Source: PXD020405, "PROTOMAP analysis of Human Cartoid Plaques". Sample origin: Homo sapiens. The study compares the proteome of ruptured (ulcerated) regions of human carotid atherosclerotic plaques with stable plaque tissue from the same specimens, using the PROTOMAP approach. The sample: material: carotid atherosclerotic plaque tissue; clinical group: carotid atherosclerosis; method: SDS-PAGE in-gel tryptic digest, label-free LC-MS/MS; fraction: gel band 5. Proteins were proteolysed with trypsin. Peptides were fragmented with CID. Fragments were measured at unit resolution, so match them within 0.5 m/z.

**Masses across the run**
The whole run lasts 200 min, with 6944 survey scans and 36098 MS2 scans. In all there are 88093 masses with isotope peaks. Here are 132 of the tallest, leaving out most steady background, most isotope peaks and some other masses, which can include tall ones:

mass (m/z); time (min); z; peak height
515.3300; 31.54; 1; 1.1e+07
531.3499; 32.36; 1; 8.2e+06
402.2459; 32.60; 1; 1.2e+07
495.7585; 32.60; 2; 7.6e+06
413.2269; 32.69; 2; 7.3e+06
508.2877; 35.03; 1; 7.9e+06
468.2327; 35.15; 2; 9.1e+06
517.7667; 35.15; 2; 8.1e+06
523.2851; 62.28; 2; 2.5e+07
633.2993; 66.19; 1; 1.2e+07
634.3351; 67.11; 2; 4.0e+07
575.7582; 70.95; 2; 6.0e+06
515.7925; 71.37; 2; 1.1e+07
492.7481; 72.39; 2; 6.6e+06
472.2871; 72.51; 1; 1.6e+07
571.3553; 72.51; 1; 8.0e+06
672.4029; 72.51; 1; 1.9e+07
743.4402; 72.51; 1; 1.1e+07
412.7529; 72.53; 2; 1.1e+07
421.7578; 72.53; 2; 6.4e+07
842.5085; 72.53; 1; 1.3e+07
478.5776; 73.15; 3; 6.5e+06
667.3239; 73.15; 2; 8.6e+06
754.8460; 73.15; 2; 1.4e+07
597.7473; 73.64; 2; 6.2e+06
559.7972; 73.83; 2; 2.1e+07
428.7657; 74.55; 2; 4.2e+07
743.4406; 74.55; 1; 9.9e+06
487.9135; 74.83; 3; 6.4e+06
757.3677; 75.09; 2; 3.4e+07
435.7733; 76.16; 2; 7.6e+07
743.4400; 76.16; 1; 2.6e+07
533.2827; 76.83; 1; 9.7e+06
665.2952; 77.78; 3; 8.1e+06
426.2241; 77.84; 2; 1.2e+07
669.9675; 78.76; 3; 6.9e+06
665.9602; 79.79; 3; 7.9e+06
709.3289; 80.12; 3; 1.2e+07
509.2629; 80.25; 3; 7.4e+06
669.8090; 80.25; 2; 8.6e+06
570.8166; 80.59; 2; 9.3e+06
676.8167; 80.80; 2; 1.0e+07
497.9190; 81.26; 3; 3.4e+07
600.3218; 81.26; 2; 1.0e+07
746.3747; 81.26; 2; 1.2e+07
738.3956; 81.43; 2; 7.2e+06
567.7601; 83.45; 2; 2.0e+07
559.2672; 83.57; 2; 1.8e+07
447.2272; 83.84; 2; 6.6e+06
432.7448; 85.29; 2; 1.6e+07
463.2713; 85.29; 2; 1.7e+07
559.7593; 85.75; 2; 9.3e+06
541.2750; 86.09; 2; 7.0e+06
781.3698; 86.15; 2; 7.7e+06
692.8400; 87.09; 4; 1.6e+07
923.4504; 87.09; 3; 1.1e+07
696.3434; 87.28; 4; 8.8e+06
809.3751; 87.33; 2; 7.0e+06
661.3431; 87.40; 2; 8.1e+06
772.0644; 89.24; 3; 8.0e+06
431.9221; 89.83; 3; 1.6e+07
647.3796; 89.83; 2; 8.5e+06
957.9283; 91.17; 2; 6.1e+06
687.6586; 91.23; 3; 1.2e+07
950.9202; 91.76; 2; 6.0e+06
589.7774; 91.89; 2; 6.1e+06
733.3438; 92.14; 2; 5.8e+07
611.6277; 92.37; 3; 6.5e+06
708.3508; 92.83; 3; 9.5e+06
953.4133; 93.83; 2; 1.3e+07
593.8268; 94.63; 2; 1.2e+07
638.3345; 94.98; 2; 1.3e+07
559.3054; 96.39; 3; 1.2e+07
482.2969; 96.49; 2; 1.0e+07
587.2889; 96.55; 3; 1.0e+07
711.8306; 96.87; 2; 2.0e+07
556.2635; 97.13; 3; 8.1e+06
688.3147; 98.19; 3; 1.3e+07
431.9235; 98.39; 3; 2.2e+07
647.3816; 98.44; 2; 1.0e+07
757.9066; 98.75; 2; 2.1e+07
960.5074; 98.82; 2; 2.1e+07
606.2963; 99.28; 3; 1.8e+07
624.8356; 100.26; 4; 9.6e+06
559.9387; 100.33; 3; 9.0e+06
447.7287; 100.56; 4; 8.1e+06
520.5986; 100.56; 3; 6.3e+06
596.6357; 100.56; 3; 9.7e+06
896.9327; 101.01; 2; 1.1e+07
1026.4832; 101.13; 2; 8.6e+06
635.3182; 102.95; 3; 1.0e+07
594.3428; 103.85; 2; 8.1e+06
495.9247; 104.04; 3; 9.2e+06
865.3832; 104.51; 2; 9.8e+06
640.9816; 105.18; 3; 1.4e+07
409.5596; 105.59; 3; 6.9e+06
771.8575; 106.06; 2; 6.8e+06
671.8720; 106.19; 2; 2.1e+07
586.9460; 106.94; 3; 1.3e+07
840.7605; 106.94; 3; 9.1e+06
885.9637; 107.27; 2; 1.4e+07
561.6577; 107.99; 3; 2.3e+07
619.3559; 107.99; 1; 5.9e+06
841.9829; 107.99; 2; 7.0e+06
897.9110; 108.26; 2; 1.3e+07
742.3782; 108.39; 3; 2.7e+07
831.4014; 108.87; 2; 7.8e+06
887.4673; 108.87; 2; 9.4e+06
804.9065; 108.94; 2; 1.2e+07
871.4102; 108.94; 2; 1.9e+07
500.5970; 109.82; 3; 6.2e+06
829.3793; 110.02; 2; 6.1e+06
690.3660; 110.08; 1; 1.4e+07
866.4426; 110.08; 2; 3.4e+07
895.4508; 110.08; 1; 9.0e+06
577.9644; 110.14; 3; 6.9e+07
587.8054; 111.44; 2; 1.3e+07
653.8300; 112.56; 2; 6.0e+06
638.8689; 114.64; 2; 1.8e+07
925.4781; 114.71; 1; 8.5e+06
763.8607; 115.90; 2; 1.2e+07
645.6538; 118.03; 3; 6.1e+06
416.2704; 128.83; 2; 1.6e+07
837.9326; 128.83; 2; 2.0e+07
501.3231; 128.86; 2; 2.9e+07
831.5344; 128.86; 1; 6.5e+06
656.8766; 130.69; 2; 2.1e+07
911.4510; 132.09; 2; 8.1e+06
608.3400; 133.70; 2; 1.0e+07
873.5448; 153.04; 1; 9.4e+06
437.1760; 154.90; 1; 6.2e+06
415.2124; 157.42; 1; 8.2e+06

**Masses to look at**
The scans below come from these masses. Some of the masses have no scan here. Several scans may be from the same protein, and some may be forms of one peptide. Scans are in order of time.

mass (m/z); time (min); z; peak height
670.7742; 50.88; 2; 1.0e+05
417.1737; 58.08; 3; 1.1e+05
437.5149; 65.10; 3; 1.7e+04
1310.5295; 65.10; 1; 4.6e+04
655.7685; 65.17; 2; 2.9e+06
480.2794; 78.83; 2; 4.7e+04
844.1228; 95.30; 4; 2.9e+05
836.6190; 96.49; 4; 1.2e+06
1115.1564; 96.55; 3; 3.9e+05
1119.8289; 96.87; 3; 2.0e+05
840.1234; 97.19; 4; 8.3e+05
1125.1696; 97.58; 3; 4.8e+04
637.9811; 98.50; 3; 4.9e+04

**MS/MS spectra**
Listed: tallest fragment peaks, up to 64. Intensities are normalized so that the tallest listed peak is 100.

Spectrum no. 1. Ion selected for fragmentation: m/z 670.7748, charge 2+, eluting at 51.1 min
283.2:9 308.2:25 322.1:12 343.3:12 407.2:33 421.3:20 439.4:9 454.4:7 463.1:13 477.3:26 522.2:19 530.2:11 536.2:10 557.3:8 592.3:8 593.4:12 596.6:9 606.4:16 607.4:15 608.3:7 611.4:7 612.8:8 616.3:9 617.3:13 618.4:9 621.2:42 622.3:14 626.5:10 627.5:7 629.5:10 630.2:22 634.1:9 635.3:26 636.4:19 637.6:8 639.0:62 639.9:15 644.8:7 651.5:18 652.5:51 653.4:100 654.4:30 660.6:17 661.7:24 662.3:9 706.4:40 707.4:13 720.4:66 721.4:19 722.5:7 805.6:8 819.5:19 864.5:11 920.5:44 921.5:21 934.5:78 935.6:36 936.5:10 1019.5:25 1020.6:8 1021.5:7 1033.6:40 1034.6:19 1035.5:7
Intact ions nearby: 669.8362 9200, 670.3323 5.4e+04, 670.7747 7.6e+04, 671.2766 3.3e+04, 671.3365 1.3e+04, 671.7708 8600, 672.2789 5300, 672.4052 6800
Fragment assignments: no assignments
Assignment: none found

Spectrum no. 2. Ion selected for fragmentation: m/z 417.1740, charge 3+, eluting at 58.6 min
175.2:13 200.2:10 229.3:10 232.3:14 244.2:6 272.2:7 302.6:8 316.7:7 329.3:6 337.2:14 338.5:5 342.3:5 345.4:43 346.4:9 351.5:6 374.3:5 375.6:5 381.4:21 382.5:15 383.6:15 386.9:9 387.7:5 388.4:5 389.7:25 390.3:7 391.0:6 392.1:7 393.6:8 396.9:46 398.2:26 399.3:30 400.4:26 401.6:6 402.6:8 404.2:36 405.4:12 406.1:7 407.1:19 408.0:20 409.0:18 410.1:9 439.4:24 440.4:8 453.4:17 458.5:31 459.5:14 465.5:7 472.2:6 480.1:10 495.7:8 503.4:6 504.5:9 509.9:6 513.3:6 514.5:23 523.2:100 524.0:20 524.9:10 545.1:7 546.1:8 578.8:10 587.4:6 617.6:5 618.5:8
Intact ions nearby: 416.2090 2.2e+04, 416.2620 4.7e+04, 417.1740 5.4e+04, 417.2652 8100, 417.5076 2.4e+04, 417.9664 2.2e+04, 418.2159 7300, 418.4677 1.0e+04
Fragment assignments:
175.2,y1
232.3,y2
345.4,y3
458.5,y4
465.5,y7^2
453.4,b6^2
509.9,b7^2
396.9,y6^2 or b5^2
Assignment: C(+57.02)C(+57.02)HC(+57.02)C(+71.04)LLGR
Match confidence: 0.75
Also possible: nothing close
Protein: Fibulin-1 (FBLN1, P23142), if the peptide is right

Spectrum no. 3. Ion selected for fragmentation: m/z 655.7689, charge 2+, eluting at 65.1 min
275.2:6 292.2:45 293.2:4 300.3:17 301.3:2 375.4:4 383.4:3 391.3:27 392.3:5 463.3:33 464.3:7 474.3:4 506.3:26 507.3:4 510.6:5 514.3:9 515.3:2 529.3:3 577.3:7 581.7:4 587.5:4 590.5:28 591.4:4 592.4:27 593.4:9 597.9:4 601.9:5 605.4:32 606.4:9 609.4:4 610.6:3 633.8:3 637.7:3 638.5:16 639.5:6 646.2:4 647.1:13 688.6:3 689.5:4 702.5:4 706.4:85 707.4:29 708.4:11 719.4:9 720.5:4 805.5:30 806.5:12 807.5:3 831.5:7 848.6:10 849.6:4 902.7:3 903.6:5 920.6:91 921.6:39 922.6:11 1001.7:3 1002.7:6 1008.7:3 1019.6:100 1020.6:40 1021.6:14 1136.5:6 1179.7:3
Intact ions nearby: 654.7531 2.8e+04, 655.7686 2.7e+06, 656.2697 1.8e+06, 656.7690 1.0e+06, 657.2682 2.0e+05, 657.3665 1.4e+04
Fragment assignments:
463.3,y3
592.4,y4
706.4,y5
805.5,y6
920.6,y7
1019.6,y8
510.6,y8^2
1179.7,y9
590.5,y9^2
292.2,b2
391.3,b3
506.3,b4
605.4,b5
719.4,b6
848.6,b7
1136.5,b9
689.5,y5-NH3
903.6,y7-NH3
1002.7,y8-NH3
587.5,b5-H2O
831.5,b7-NH3
647.1,precursor-H2O^2
392.3,b3 13C
464.3,y3 13C
507.3,b4 13C
593.4,y4 13C
606.4,b5 13C
707.4,y5 13C
720.5,b6 13C
806.5,y6 13C
849.6,b7 13C
921.6,y7 13C
1020.6,y8 13C
Assignment: MC(+57.02)VDVNEC(+57.02)QR
Match confidence: 0.99
Also possible: nothing close
Protein: Fibulin-1 (FBLN1, P23142)

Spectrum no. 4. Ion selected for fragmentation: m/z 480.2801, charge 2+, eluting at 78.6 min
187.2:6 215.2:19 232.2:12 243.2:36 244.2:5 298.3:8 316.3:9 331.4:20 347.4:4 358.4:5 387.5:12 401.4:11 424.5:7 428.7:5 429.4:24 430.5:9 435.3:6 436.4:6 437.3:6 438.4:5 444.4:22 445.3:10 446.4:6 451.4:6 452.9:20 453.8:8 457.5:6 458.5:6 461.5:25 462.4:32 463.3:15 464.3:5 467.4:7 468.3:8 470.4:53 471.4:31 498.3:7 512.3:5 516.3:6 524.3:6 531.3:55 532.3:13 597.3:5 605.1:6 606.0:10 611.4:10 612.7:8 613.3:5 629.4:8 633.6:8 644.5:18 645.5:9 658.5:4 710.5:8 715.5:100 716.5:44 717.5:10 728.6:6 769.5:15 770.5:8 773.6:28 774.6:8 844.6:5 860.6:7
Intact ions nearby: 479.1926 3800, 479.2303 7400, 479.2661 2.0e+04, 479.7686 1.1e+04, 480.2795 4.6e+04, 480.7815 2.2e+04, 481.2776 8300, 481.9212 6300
Fragment assignments:
232.2,y2
331.4,y3
444.4,y4
531.3,y5
773.6,y7
387.5,y7^2
187.2,b2
429.4,b4
629.4,b6
728.6,b7
215.2,y2-NH3
498.3,b5-H2O
611.4,b6-H2O
710.5,b7-H2O
401.4,a4
430.5,b4 13C
532.3,y5 13C
774.6,y7 13C
Assignment: SVLESLVGR
Match confidence: 0.95
Also possible: nothing close
Protein: Dynamin-1-like protein (DNM1L, O00429)

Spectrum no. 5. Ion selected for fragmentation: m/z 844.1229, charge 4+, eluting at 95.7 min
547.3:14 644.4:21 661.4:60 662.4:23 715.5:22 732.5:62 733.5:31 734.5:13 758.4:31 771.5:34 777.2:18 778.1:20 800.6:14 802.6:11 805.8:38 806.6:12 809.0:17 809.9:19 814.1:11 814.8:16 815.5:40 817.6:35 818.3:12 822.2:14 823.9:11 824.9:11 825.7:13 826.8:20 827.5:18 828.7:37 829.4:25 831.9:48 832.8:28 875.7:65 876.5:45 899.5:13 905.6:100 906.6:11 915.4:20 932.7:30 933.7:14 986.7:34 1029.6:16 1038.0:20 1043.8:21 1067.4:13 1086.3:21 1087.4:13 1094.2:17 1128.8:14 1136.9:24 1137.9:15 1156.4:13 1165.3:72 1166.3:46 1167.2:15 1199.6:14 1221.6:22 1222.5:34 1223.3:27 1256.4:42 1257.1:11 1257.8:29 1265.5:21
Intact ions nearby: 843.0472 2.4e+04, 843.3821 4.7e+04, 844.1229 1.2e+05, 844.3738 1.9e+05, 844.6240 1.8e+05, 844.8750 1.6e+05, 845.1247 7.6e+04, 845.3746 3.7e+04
Fragment assignments:
547.3,y4
661.4,y5
732.5,y6
932.7,y8
1086.3,b17^2
1136.9,b18^2
1165.3,b19^2
1221.6,b20^2
1265.5,b21^2
644.4,y5-NH3
662.4,y5 13C
733.5,y6 13C
933.7,y8 13C
Assignment: M(+15.99)VQE(+14.02)QC(+57.02)C(+57.02)HSQLEELHC(+57.02)ATGISLANEQDR
Match confidence: 0.15
Also possible: M(+15.99)VQEQC(+57.02)C(+57.02)HSQLE(+14.02)ELHC(+57.02)ATGISLANEQDR, probability 0.10; M(+15.99)VQEQC(+57.02)C(+57.02)HSQLEE(+14.02)LHC(+57.02)ATGISLANEQDR, probability 0.10
The peaks do not settle the modification site.
Protein: Fibulin-1 (FBLN1, P23142), if the peptide is right

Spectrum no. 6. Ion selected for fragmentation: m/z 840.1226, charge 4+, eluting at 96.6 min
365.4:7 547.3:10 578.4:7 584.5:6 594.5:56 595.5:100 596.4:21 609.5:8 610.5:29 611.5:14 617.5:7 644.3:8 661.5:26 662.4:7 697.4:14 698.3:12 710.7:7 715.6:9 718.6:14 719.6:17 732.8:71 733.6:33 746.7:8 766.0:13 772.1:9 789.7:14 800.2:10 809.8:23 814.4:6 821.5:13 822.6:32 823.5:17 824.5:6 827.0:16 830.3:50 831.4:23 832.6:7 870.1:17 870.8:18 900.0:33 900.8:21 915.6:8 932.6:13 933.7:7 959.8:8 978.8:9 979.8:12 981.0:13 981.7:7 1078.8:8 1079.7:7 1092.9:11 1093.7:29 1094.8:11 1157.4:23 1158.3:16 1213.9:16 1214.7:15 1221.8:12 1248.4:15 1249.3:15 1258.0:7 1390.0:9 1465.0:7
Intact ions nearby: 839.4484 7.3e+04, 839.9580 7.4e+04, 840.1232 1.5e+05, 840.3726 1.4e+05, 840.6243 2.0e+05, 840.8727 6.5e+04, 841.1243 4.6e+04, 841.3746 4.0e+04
Fragment assignments:
547.3,y4
661.5,y5
932.6,y8
978.8,y17^2
830.3,b13^2
1157.4,b19^2
1213.9,b20^2
900.0,b23^3
981.0,b25^3
644.3,y5-NH3
662.4,y5 13C
933.7,y8 13C
Assignment: MVQEQC(+57.02)C(+57.02)HSQLEELHC(+71.04)ATGISLANEQDR
Match confidence: 0.30
Also possible: nothing close
Protein: Fibulin-1 (FBLN1, P23142), if the peptide is right

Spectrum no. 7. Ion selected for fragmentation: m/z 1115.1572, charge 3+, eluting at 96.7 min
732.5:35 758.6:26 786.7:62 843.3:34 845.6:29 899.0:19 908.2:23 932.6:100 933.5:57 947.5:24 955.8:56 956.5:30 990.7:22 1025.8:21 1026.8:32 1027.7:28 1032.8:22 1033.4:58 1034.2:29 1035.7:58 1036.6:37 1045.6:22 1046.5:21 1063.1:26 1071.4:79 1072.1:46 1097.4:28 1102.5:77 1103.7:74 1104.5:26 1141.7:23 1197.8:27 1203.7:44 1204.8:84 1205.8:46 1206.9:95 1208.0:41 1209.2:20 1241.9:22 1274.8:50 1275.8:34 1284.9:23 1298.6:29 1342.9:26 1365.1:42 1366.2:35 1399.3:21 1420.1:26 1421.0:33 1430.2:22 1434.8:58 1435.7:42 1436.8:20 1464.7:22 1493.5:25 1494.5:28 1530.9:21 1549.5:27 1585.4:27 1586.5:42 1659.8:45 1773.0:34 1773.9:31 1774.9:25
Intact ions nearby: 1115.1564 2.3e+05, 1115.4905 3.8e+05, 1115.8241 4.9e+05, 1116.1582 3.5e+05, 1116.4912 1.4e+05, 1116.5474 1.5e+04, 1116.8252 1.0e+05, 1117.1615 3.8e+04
Fragment assignments:
732.5,y6
845.6,y7
932.6,y8
1045.6,y9
1203.7,y11
1274.8,y12
1434.8,y13
786.7,y14^2
843.3,y15^2
1204.8,y21^2
1284.9,y22^2
1365.1,y23^2
1493.5,y25^2
1659.8,b13
955.8,b15^2
1035.7,b16^2
1071.4,b17^2
1206.9,b20^2
1399.3,b24^2
1585.4,b27^2
1197.8,b20-H2O^2
933.5,y8 13C
1275.8,y12 13C
1435.7,y13 13C
Assignment: MVQEQC(+57.02)C(+57.02)HSQLEELHC(+57.02)ATGISLANEQDR
Match confidence: 0.99
Also possible: nothing close
Protein: Fibulin-1 (FBLN1, P23142)

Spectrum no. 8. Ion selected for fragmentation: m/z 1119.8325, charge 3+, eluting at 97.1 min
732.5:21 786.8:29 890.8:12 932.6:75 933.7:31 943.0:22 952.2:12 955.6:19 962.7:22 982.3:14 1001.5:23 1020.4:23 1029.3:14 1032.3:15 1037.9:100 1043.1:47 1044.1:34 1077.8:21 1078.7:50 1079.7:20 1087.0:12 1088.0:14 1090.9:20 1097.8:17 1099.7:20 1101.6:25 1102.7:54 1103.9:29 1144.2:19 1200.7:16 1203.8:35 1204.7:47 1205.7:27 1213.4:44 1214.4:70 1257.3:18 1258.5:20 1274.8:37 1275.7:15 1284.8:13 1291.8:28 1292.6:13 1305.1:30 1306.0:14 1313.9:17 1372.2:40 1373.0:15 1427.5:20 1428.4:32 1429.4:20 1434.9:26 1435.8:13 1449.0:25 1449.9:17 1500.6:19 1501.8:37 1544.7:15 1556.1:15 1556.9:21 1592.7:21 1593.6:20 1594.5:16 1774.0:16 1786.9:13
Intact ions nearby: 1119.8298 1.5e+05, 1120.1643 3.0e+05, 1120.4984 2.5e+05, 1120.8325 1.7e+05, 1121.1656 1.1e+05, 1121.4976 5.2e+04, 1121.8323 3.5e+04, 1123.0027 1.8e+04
Compared with scan 7, this peptide measures about 14.03 Da heavier. The peaks in common include that scan's y6, y8, y11, y12, y13, y14^2, y21^2 and y22^2. Moved by the same mass, divided by the ion's charge: scan 7's b15^2 to 962.7, b20^2 to 1213.4, y25^2 to 1500.6.
Fragment assignments:
732.5,y6
932.6,y8
1102.7,y10
1203.8,y11
1274.8,y12
1434.9,y13
786.8,y14^2
1204.7,y21^2
1284.8,y22^2
1500.6,y25^2
1544.7,b12
1786.9,b14
962.7,b15^2
1213.4,b20^2
1257.3,b21^2
1313.9,b22^2
933.7,y8 13C
1275.7,y12 13C
1435.8,y13 13C
Assignment: MVQE(+14.02)QC(+57.02)C(+57.02)HSQLEELHC(+57.02)ATGISLANEQDR
Match confidence: 0.55
Also possible: MVQEQC(+57.02)C(+57.02)HSQLE(+14.02)ELHC(+57.02)ATGISLANEQDR, probability 0.20; MVQEQC(+57.02)C(+57.02)HSQLEE(+14.02)LHC(+57.02)ATGISLANEQDR, probability 0.10
The peaks do not settle the modification site.
Protein: Fibulin-1 (FBLN1, P23142)

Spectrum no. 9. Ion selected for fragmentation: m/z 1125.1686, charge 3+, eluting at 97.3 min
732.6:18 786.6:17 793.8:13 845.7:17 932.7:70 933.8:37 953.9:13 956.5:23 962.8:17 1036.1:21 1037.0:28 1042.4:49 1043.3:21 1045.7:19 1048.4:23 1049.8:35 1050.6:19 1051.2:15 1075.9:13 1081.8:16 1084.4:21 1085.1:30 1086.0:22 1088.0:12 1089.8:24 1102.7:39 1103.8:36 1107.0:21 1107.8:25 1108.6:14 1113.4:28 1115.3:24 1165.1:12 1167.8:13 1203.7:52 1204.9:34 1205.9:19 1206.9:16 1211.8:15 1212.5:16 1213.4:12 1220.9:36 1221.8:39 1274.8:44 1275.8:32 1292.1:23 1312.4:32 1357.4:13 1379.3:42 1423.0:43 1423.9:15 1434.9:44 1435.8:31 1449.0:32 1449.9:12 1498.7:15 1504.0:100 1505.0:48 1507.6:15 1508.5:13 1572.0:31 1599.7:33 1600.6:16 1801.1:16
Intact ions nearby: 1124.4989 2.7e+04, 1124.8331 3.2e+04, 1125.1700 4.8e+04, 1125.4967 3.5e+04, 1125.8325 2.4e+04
Fragment assignments:
732.6,y6
845.7,y7
932.7,y8
1045.7,y9
1102.7,y10
1203.7,y11
1274.8,y12
1434.9,y13
1572.0,y14
786.6,y14^2
1292.1,y22^2
1050.6,b16^2
1165.1,b19^2
1221.8,b20^2
1357.4,b23^2
933.8,y8 13C
1275.8,y12 13C
Assignment: M(+15.99)VQEQC(+57.02)C(+71.04)HSQLEELHC(+57.02)ATGISLANEQDR
Match confidence: 0.35
Also possible: nothing close
Protein: Fibulin-1 (FBLN1, P23142), if the peptide is right

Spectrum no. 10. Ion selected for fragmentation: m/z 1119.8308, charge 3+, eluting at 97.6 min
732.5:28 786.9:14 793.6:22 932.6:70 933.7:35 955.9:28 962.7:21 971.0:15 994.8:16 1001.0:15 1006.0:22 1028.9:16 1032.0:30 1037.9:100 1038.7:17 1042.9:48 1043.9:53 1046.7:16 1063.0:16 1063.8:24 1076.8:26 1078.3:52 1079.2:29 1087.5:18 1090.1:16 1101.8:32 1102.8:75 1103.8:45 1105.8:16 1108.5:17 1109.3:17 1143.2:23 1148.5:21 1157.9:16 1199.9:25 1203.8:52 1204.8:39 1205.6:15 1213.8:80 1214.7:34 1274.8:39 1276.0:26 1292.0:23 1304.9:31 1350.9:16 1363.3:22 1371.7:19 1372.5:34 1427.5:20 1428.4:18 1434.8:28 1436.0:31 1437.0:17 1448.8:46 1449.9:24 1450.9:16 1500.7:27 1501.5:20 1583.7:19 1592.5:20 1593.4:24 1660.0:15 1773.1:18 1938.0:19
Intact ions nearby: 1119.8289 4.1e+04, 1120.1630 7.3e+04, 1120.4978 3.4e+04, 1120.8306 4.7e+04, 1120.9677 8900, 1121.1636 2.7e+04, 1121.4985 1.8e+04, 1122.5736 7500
Fragment assignments:
732.5,y6
932.6,y8
1102.8,y10
1203.8,y11
1274.8,y12
1448.8,y13
793.6,y14^2
1143.2,y20^2
1292.0,y22^2
1371.7,y23^2
1436.0,y24^2
955.9,b15^2
1042.9,b16^2
1078.3,b17^2
1213.8,b20^2
1592.5,b27^2
1304.9,b22-H2O^2
933.7,y8 13C
1103.8,y10 13C
1204.8,y11 13C
1276.0,y12 13C
1449.9,y13 13C
Assignment: MVQEQC(+57.02)C(+57.02)HSQLEELHC(+71.04)ATGISLANEQDR
Match confidence: 0.40
Also possible: nothing close
Protein: Fibulin-1 (FBLN1, P23142), if the peptide is right

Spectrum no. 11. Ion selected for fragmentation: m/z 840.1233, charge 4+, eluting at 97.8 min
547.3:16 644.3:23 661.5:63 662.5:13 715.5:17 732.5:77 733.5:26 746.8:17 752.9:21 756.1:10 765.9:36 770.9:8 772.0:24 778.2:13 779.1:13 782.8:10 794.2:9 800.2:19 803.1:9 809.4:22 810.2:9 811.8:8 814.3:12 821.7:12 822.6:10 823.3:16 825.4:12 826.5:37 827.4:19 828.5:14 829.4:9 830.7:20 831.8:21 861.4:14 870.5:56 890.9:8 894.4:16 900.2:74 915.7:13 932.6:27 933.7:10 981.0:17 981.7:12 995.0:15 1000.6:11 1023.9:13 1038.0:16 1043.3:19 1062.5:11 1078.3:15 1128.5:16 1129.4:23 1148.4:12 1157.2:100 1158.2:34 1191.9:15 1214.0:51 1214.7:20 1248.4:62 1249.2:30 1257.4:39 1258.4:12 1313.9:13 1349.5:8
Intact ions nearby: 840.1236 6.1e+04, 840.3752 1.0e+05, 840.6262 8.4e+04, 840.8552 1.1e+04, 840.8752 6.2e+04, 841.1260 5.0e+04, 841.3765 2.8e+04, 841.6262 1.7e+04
Against scan 7, this peptide measures about 14.01 Da heavier. Recurring here: that scan's y6 and y8. Shifted by that mass, divided by the ion's charge: that scan's b17^2 to 1078.3, b20^2 to 1214.0.
Fragment assignments:
547.3,y4
661.5,y5
732.5,y6
932.6,y8
765.9,b12^2
830.7,b13^2
1078.3,b17^2
1128.5,b18^2
1157.2,b19^2
1214.0,b20^2
1257.4,b21^2
1313.9,b22^2
1349.5,b23^2
900.2,b23^3
715.5,y6-NH3
1248.4,b21-H2O^2
662.5,y5 13C
733.5,y6 13C
933.7,y8 13C
Assignment: MVQEQC(+57.02)C(+57.02)HSQLEELHC(+71.04)ATGISLANEQDR
Match confidence: 0.55
Also possible: nothing close
Protein: Fibulin-1 (FBLN1, P23142), if the peptide is right

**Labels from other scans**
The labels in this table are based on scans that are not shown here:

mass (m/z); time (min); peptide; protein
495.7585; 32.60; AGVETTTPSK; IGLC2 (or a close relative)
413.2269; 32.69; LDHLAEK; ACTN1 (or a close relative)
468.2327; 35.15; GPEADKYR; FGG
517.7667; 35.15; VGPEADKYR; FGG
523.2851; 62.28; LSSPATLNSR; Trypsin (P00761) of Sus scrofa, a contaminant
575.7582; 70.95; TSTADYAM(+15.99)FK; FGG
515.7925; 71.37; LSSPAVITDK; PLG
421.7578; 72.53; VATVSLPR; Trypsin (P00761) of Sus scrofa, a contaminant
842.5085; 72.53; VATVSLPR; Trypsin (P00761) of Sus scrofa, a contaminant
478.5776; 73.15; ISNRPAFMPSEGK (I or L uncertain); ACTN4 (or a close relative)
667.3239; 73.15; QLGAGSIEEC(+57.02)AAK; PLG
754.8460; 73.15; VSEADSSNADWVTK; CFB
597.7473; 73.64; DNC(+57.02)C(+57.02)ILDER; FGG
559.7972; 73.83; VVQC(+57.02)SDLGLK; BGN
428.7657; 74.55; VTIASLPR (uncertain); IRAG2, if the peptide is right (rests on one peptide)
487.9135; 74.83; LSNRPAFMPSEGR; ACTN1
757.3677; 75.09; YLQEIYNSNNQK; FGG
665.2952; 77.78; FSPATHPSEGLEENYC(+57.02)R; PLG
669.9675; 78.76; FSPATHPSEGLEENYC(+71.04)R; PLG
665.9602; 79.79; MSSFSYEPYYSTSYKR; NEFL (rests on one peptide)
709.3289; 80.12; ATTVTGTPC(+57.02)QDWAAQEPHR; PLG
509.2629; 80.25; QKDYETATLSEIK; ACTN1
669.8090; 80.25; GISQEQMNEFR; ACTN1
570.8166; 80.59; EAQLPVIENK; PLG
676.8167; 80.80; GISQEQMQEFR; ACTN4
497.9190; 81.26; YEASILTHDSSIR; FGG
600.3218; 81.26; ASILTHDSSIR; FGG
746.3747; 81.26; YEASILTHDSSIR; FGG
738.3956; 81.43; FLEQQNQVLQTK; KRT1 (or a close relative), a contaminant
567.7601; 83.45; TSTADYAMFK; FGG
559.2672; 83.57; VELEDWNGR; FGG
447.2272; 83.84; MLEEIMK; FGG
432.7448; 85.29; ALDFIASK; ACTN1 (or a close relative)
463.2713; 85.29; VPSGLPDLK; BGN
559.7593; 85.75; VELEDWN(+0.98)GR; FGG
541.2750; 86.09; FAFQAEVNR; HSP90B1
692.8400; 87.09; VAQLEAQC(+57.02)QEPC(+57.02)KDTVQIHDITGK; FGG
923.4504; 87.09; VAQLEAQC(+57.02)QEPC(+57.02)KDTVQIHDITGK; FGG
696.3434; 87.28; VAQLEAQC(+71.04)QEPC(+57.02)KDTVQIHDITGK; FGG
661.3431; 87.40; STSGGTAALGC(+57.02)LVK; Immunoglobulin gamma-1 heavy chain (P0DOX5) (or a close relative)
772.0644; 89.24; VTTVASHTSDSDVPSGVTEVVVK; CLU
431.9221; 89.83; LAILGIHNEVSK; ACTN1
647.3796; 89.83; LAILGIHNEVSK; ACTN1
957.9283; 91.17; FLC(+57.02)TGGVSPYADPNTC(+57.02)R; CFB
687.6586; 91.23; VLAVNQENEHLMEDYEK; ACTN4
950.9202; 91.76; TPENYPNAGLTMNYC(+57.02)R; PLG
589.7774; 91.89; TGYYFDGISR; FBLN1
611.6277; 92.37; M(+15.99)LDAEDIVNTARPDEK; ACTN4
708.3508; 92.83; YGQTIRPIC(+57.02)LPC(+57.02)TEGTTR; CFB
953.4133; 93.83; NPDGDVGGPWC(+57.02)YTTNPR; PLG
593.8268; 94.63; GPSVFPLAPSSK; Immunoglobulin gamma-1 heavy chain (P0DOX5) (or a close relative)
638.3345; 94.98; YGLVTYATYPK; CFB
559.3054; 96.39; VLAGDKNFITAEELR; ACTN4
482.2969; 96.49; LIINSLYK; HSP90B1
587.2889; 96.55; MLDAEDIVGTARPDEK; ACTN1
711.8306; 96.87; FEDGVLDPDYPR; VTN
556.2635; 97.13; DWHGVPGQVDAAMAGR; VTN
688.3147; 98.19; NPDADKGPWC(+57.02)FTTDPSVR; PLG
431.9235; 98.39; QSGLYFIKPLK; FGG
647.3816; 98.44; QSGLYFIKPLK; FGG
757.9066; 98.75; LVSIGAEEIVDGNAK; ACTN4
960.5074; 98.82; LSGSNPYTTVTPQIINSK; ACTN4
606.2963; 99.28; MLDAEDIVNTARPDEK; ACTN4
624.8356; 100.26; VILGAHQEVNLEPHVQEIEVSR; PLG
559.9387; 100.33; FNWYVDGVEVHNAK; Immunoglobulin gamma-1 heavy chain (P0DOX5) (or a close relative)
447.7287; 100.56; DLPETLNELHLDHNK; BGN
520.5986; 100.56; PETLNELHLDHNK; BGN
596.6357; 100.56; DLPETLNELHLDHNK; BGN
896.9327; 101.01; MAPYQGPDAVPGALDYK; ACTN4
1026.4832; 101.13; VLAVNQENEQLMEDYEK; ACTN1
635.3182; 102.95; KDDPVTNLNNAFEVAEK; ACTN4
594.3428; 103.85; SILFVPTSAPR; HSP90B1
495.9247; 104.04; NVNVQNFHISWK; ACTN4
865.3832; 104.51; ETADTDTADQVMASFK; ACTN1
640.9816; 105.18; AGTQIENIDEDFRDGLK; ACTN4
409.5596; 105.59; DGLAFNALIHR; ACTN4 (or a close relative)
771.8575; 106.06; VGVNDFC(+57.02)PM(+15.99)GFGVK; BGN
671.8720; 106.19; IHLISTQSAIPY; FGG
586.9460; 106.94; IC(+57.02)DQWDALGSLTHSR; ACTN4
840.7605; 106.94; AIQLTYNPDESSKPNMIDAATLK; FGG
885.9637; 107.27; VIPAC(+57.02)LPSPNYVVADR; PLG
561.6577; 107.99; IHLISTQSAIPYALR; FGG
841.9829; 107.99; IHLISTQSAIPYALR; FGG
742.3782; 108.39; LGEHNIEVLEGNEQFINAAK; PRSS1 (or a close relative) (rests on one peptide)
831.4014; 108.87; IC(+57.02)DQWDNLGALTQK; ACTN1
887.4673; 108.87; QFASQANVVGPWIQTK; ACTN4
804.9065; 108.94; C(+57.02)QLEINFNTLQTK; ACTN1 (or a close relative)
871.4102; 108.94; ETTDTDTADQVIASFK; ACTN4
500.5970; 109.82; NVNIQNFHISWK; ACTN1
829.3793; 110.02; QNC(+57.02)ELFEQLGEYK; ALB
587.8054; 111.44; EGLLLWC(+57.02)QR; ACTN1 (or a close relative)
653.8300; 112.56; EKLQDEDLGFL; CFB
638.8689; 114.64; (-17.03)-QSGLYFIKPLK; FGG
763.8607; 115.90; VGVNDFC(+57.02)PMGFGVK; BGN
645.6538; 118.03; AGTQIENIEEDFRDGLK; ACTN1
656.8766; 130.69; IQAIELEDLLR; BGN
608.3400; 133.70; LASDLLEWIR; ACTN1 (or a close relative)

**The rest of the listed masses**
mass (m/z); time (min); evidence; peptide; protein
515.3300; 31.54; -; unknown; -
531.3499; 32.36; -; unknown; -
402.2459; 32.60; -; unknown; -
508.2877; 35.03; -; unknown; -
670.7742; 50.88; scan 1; unknown; -
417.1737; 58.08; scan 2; C(+57.02)C(+57.02)HC(+57.02)C(+71.04)LLGR (uncertain); FBLN1, if the peptide is right
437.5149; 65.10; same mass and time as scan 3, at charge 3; MC(+57.02)VDVNEC(+57.02)QR; FBLN1
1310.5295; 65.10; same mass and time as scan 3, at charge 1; MC(+57.02)VDVNEC(+57.02)QR; FBLN1
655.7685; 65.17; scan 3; MC(+57.02)VDVNEC(+57.02)QR; FBLN1
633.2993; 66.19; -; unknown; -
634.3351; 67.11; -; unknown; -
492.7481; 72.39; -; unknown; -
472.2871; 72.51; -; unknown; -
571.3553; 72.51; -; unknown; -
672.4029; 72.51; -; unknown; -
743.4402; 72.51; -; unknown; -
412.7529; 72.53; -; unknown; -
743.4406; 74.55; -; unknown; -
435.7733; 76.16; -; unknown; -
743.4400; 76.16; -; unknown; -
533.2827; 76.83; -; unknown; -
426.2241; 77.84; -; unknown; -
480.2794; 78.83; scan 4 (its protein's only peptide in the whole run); SVLESLVGR; DNM1L (rests on one peptide)
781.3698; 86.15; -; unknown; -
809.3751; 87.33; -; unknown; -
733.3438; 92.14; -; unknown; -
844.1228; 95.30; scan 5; M(+15.99)VQE(+14.02)QC(+57.02)C(+57.02)HSQLEELHC(+57.02)ATGISLANEQDR (only a guess); FBLN1, if the peptide is right
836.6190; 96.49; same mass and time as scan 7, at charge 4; MVQEQC(+57.02)C(+57.02)HSQLEELHC(+57.02)ATGISLANEQDR; FBLN1
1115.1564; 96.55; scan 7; MVQEQC(+57.02)C(+57.02)HSQLEELHC(+57.02)ATGISLANEQDR; FBLN1
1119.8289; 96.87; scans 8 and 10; MVQE(+14.02)QC(+57.02)C(+57.02)HSQLEELHC(+57.02)ATGISLANEQDR (site uncertain); FBLN1
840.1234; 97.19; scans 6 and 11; MVQEQC(+57.02)C(+57.02)HSQLEELHC(+71.04)ATGISLANEQDR (uncertain); FBLN1, if the peptide is right
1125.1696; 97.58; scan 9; M(+15.99)VQEQC(+57.02)C(+71.04)HSQLEELHC(+57.02)ATGISLANEQDR (only a guess); FBLN1, if the peptide is right
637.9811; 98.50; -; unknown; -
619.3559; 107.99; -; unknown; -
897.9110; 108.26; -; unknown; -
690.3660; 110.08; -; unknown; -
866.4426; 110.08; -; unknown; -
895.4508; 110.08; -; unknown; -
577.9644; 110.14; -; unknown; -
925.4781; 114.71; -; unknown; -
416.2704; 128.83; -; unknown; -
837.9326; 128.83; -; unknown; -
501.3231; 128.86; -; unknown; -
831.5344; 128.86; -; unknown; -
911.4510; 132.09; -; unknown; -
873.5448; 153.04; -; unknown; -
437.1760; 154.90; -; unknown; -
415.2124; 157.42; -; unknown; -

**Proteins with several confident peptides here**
- Scans 3, 7 and 8: 2 peptides of Fibulin-1 (FBLN1, P23142). These scans cover residues 63-90 and 396-405 of its 703 residues. Scans 2, 5, 6, 9, 10 and 11 may belong here too.